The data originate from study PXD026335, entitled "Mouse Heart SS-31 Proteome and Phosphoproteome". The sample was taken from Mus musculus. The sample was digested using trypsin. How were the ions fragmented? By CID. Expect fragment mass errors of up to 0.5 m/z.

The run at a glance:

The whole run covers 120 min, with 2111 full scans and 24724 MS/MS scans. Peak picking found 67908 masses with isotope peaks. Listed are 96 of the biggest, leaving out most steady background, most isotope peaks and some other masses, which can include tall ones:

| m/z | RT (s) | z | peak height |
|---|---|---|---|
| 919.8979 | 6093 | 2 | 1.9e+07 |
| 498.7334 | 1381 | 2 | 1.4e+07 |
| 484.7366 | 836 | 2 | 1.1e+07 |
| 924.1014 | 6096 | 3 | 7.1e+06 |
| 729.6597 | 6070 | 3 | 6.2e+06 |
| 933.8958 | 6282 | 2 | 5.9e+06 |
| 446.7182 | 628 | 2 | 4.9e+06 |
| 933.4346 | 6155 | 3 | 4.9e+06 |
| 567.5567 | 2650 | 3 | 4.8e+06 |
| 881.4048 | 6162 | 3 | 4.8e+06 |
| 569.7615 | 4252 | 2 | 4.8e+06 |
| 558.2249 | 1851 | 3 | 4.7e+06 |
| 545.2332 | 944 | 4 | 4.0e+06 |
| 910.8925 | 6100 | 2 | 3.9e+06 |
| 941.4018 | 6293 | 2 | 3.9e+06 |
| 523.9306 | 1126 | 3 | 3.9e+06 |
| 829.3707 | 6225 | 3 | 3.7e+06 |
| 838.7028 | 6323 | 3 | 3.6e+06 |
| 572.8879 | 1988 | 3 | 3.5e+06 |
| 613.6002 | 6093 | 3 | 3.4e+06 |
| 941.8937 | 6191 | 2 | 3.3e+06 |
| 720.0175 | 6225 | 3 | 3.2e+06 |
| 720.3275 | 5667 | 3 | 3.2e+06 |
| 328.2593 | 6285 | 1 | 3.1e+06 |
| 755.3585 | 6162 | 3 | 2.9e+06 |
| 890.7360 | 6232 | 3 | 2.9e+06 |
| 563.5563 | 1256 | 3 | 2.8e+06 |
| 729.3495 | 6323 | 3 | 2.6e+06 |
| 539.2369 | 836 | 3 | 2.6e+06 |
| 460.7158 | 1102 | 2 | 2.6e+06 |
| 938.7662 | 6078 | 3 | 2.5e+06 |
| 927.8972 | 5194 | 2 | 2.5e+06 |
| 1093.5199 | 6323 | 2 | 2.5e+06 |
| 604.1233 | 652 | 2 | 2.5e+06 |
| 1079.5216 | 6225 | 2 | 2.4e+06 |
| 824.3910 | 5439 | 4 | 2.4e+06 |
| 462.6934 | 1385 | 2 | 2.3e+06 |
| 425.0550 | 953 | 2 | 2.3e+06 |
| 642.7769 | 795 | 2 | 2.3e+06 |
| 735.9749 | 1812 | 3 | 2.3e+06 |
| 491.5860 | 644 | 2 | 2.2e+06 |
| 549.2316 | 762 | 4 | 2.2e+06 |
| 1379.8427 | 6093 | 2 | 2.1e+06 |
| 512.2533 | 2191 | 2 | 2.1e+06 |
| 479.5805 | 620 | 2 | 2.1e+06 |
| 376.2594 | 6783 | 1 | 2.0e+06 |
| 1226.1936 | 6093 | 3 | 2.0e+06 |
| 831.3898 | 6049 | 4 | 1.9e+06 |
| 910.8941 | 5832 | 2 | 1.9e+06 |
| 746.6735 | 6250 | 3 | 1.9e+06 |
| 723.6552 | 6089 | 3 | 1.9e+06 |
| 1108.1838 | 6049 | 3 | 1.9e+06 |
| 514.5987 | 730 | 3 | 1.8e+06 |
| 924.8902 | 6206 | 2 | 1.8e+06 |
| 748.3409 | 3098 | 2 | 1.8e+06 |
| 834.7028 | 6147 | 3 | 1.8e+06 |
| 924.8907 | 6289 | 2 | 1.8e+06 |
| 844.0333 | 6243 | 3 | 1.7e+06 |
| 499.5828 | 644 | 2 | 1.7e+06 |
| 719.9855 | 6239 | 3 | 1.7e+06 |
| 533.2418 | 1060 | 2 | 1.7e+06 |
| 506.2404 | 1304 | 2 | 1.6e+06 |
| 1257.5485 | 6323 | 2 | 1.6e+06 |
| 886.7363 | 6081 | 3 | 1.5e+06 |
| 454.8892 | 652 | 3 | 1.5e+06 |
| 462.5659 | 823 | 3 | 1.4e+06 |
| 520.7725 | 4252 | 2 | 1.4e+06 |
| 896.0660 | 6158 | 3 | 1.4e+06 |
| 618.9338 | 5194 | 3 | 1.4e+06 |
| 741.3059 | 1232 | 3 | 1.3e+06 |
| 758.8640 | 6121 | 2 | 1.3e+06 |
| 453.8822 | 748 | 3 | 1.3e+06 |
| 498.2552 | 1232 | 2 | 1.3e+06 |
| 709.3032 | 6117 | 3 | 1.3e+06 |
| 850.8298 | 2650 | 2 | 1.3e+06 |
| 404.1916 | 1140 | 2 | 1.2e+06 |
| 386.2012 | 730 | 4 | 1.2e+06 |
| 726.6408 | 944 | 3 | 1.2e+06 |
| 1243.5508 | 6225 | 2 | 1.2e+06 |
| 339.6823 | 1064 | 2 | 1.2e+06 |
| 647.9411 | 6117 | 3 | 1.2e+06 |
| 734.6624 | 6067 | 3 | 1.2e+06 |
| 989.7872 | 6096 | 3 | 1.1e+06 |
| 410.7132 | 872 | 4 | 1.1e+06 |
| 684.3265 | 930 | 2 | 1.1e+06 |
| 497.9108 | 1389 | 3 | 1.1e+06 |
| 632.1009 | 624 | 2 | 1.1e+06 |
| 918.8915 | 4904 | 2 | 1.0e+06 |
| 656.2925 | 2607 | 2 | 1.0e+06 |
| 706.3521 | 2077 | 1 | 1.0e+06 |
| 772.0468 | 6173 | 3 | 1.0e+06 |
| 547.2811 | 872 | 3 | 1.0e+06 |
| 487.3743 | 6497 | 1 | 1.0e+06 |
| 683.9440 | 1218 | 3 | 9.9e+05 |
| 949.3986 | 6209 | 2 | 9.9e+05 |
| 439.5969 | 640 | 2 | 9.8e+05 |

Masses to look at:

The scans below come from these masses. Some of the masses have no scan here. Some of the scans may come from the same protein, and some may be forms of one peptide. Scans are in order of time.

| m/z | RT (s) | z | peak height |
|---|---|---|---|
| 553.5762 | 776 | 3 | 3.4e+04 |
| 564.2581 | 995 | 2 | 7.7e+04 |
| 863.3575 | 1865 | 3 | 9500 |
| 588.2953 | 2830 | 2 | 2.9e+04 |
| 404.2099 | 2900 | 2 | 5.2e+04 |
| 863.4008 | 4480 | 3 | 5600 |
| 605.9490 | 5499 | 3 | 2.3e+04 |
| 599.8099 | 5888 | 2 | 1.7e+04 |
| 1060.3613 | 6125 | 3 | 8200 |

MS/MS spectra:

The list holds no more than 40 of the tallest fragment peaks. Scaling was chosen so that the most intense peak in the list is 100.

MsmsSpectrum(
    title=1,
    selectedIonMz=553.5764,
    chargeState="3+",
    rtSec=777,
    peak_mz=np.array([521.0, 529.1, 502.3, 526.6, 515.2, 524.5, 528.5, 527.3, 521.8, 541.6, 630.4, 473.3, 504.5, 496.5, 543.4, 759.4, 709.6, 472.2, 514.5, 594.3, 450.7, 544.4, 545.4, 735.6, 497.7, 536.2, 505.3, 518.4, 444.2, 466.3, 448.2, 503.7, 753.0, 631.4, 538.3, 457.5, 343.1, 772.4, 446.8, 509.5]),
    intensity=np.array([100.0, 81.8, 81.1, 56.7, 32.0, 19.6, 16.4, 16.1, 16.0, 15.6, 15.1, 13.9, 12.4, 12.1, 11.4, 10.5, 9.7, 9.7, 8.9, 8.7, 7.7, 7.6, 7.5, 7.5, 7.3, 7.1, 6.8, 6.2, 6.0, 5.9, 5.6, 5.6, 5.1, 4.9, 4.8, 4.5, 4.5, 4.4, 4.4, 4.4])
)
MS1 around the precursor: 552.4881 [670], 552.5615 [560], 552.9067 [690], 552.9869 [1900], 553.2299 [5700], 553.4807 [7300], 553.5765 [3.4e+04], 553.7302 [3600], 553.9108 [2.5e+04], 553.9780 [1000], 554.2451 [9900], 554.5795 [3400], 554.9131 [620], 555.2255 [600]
Suggested sequence: GPSHS[Phospho]PEKESAEAPR - 0.75 or GPS[Phospho]HSPEKESAEAPR - 0.25
Source protein: Cardiac-enriched FHL2-interacting protein (CEFIP, D3Z1D3)
Fragment assignments, assuming the first: 343.1 is y3+ | 472.2 is y4+ | 543.4 is y5+ | 630.4 is y6+ | 759.4 is y7+ | 444.2 is y8++ | 709.6 is y12++ | 473.3 is y12+++ | 772.4 is b7+ | 450.7 is b8++ | 515.2 is b9++ | 594.3 is b11++ | 448.2 is b5-H3PO4+ | 466.3 is b9-H3PO4++ | 502.3 is y13+++ or y14-H3PO4+++ | 521.0 is parent-H3PO4+++ | 631.4 is y6+ M+1

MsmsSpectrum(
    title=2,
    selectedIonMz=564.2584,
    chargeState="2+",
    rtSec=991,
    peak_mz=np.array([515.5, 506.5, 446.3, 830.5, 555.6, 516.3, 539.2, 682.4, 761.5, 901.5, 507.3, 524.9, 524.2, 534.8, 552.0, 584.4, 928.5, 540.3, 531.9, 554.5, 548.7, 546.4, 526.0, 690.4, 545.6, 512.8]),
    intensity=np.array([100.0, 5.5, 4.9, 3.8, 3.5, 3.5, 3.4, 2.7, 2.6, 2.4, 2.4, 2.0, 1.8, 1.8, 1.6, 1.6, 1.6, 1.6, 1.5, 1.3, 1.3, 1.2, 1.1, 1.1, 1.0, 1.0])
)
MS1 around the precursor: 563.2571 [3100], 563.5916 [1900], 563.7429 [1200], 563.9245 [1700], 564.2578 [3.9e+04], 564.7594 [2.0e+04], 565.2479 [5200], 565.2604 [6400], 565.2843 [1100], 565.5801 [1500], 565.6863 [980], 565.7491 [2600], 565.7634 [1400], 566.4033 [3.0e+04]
Suggested sequence: KAS[Phospho]AEDLSAR - 0.99
Source protein: Cardiac-enriched FHL2-interacting protein (CEFIP, D3Z1D3)
Fragment assignments: 446.3 is y4+ | 761.5 is y7+ | 682.4 is b6+ | 830.5 is y8-H3PO4+ | 901.5 is y9-H3PO4+ | 584.4 is b6-H3PO4+ | 515.5 is parent-H3PO4++ | 555.6 is parent-H2O++

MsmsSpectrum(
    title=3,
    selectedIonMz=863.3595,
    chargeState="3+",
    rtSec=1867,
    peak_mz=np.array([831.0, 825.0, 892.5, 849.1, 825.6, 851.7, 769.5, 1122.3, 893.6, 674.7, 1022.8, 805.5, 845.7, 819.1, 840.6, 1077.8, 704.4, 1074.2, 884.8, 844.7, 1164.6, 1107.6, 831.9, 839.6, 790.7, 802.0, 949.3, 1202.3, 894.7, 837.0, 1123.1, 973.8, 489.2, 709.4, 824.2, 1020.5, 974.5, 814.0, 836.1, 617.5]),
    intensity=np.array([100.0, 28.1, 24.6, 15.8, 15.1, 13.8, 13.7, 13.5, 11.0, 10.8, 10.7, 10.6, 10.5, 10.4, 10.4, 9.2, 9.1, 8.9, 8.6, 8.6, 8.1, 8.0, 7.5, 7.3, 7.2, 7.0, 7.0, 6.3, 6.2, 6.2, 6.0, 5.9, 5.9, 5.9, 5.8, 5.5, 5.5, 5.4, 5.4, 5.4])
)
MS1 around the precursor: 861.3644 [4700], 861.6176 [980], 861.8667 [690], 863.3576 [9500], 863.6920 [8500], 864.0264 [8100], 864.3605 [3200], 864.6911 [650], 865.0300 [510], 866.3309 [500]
Suggested sequence: ANC[Carbamidomethyl]AQEENRS[Phospho]PSGSQSTSGAWGAR - 0.80 or ANC[Carbamidomethyl]AQEENRSPS[Phospho]GSQSTSGAWGAR - 0.15
Source protein: Cardiac-enriched FHL2-interacting protein (CEFIP, D3Z1D3)
Fragment assignments, assuming the first: 489.2 is y4+ | 704.4 is y7+ | 805.5 is y8+ | 892.5 is y9+ | 1020.5 is y10+ | 1107.6 is y11+ | 1164.6 is y12+ | 674.7 is y14++ | 1022.8 is y19++ | 1122.3 is y21++ | 1202.3 is y22++ | 849.1 is b15++ | 709.4 is y15-H3PO4++ | 844.7 is y17-H3PO4++ | 973.8 is y19-H3PO4++ | 831.0 is parent-H3PO4+++

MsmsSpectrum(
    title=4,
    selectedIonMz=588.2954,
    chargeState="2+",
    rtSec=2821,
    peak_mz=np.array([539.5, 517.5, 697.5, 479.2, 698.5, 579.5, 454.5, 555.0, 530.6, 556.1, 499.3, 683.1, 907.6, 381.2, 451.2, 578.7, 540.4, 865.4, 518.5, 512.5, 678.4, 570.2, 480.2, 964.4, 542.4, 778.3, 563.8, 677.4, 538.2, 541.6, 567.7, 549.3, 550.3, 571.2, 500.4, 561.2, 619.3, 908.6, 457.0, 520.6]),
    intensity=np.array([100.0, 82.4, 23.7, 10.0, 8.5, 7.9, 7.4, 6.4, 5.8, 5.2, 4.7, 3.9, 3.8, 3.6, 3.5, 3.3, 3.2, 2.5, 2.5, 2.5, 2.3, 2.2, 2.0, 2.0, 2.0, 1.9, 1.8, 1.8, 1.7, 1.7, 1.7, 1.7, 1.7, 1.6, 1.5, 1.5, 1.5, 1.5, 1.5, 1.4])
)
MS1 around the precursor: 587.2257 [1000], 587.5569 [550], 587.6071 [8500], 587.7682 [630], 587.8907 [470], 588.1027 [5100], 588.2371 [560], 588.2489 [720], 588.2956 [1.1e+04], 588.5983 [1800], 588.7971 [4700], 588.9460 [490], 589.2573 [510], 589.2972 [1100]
Suggested sequence: TS[Phospho]PLPTPVQR - 0.85 or T[Phospho]SPLPTPVQR - 0.05
Source protein: Cardiac-enriched FHL2-interacting protein (CEFIP, D3Z1D3)
Fragment assignments, assuming the first: 499.3 is y4+ | 697.5 is y6+ | 907.6 is y8+ | 454.5 is y8++ | 479.2 is b4+ | 381.2 is b4-H3PO4+ | 451.2 is a4+ | 539.5 is parent-H3PO4++ | 480.2 is b4+ M+1 | 500.4 is y4+ M+1 | 698.5 is y6+ M+1 | 908.6 is y8+ M+1

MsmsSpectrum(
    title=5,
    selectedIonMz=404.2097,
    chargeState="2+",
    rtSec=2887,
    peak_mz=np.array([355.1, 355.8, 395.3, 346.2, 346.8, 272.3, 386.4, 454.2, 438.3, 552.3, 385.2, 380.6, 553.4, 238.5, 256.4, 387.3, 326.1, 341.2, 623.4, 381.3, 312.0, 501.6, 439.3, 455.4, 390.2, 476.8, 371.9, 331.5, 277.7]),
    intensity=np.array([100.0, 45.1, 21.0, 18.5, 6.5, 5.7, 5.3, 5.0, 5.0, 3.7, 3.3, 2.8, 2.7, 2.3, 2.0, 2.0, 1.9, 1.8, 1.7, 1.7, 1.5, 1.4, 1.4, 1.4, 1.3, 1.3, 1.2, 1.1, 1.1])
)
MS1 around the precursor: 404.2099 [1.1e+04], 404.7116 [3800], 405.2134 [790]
Suggested sequence: GVVS[Phospho]IPR - 0.70
Source protein: Apolipoprotein B-100 (Apob, E9Q414), if the peptide is right
Fragment assignments: 272.3 is y2+ | 385.2 is y3+ | 552.3 is y4+ | 256.4 is b3+ | 454.2 is y4-H3PO4+ | 438.3 is b5-H3PO4+ | 355.1 is parent-H3PO4++ | 395.3 is parent-H2O++ | 439.3 is b5-H3PO4+ M+1 | 455.4 is y4-H3PO4+ M+1

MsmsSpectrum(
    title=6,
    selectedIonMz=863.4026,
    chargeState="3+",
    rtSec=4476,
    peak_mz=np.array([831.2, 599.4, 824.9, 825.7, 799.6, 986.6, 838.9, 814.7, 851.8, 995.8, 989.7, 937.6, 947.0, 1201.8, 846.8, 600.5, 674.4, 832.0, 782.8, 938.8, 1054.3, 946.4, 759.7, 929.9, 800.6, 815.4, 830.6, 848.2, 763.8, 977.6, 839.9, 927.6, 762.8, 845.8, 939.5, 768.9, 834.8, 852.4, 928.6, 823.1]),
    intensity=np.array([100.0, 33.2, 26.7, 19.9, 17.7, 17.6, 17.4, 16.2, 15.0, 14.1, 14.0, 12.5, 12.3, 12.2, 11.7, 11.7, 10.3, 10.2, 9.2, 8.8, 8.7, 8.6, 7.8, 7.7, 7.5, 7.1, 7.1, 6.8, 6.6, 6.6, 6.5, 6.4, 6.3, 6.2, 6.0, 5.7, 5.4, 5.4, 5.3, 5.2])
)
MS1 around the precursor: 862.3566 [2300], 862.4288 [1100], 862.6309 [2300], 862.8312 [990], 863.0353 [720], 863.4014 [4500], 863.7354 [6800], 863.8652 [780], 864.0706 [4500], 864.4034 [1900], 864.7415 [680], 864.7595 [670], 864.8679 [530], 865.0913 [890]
Suggested sequence: SVS[Phospho]QETETERETGFQSLPLNQK - 0.50 or S[Phospho]VSQETETERETGFQSLPLNQK - 0.30
Source protein: Cardiac-enriched FHL2-interacting protein (CEFIP, D3Z1D3), if the peptide is right
Fragment assignments, assuming the first: 599.4 is y5+ | 799.6 is y7+ | 927.6 is y8+ | 759.7 is y13++ | 989.7 is y17++ | 1201.8 is y20++ | 995.8 is b17++ | 782.8 is b14-H3PO4++ | 846.8 is b15-H3PO4++ | 946.4 is b17-H3PO4++ | 986.6 is b17-H2O++ | 1054.3 is y18++ or b9-NH3+ | 600.5 is y5+ M+1 | 800.6 is y7+ M+1

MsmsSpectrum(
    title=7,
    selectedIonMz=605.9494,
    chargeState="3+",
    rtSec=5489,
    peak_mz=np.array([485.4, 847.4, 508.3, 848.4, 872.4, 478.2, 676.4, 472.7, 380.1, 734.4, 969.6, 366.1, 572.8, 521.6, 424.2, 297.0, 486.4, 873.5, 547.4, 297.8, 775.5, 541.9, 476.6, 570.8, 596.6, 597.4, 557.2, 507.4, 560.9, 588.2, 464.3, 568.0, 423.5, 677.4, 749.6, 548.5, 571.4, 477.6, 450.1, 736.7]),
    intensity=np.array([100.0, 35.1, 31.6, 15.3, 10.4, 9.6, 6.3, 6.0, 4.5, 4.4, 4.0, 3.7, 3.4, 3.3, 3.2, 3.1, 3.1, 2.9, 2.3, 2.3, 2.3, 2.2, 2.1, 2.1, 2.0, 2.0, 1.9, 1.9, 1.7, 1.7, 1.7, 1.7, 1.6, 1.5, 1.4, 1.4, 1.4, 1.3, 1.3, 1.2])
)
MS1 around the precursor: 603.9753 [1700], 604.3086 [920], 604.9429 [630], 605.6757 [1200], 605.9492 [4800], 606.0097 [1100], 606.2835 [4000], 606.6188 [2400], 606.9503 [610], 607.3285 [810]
Suggested sequence: KGS[Phospho]FSFLPPVEEENR - 0.50 or KGSFS[Phospho]FLPPVEEENR - 0.40
Source protein: Cardiac-enriched FHL2-interacting protein (CEFIP, D3Z1D3)
Fragment assignments, assuming the first: 547.4 is y4+ | 676.4 is y5+ | 775.5 is y6+ | 872.4 is y7+ | 969.6 is y8+ | 485.4 is y8++ | 541.9 is y9++ | 734.4 is b6+ | 847.4 is b7+ | 749.6 is b7-H3PO4+ | 677.4 is y5+ M+1 | 848.4 is b7+ M+1 | 873.5 is y7+ M+1

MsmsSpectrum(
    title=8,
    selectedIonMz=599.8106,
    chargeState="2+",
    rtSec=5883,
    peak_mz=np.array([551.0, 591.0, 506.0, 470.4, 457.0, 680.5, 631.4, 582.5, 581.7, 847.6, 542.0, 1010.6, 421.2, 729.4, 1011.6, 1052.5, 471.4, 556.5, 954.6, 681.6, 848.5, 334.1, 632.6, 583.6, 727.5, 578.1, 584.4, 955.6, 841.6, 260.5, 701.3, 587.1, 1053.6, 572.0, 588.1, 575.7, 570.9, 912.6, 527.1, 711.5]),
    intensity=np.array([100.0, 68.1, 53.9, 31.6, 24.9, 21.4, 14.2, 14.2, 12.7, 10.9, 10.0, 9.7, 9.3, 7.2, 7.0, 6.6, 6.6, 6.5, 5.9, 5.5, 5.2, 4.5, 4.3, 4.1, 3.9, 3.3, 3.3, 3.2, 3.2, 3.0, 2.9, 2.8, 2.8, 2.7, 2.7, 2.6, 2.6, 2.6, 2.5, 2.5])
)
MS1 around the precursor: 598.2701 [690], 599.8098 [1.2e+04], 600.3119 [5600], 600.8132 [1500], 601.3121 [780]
Suggested sequence: STYS[Phospho]PLPLLK - 0.99
Source protein: Cardiac-enriched FHL2-interacting protein (CEFIP, D3Z1D3)
Fragment assignments: 470.4 is y4+ | 680.5 is y6+ | 847.6 is y7+ | 1010.6 is y8+ | 506.0 is y8++ | 556.5 is y9++ | 729.4 is b6+ | 1052.5 is b9+ | 912.6 is y8-H3PO4+ | 457.0 is y8-H3PO4++ | 421.2 is b4-H3PO4+ | 631.4 is b6-H3PO4+ | 711.5 is b6-H2O+ | 841.6 is b8-H3PO4+ | 954.6 is b9-H3PO4+ | 551.0 is parent-H3PO4++ | 591.0 is parent-H2O++ | 471.4 is y4+ M+1 | 632.6 is b6-H3PO4+ M+1 | 681.6 is y6+ M+1 | 848.5 is y7+ M+1 | 955.6 is b9-H3PO4+ M+1 | 1011.6 is y8+ M+1 | 1053.6 is b9+ M+1

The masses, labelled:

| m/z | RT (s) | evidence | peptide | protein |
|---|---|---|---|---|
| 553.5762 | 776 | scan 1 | GPSHS[Phospho]PEKESAEAPR (site uncertain) | CEFIP |
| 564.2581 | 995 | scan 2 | KAS[Phospho]AEDLSAR | CEFIP |
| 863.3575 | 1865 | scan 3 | ANC[Carbamidomethyl]AQEENRS[Phospho]PSGSQSTSGAWGAR (site uncertain) | CEFIP |
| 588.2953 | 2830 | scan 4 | TS[Phospho]PLPTPVQR (site uncertain) | CEFIP |
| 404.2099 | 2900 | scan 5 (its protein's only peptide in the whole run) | GVVS[Phospho]IPR (uncertain) | Apob, if the peptide is right (rests on one peptide) |
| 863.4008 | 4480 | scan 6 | SVS[Phospho]QETETERETGFQSLPLNQK (uncertain) | CEFIP, if the peptide is right |
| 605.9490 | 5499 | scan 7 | KGS[Phospho]FSFLPPVEEENR (site uncertain) | CEFIP |
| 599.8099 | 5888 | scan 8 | STYS[Phospho]PLPLLK | CEFIP |
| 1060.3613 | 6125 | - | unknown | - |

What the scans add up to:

- Scans 1, 2, 3, 4, 7 and 8: 6 peptides of Cardiac-enriched FHL2-interacting protein (CEFIP, D3Z1D3). These scans cover residues 115-124, 334-357, 515-524, 811-820, 952-966 and 1380-1394 of its 1412 residues. Scan 6 may belong here too.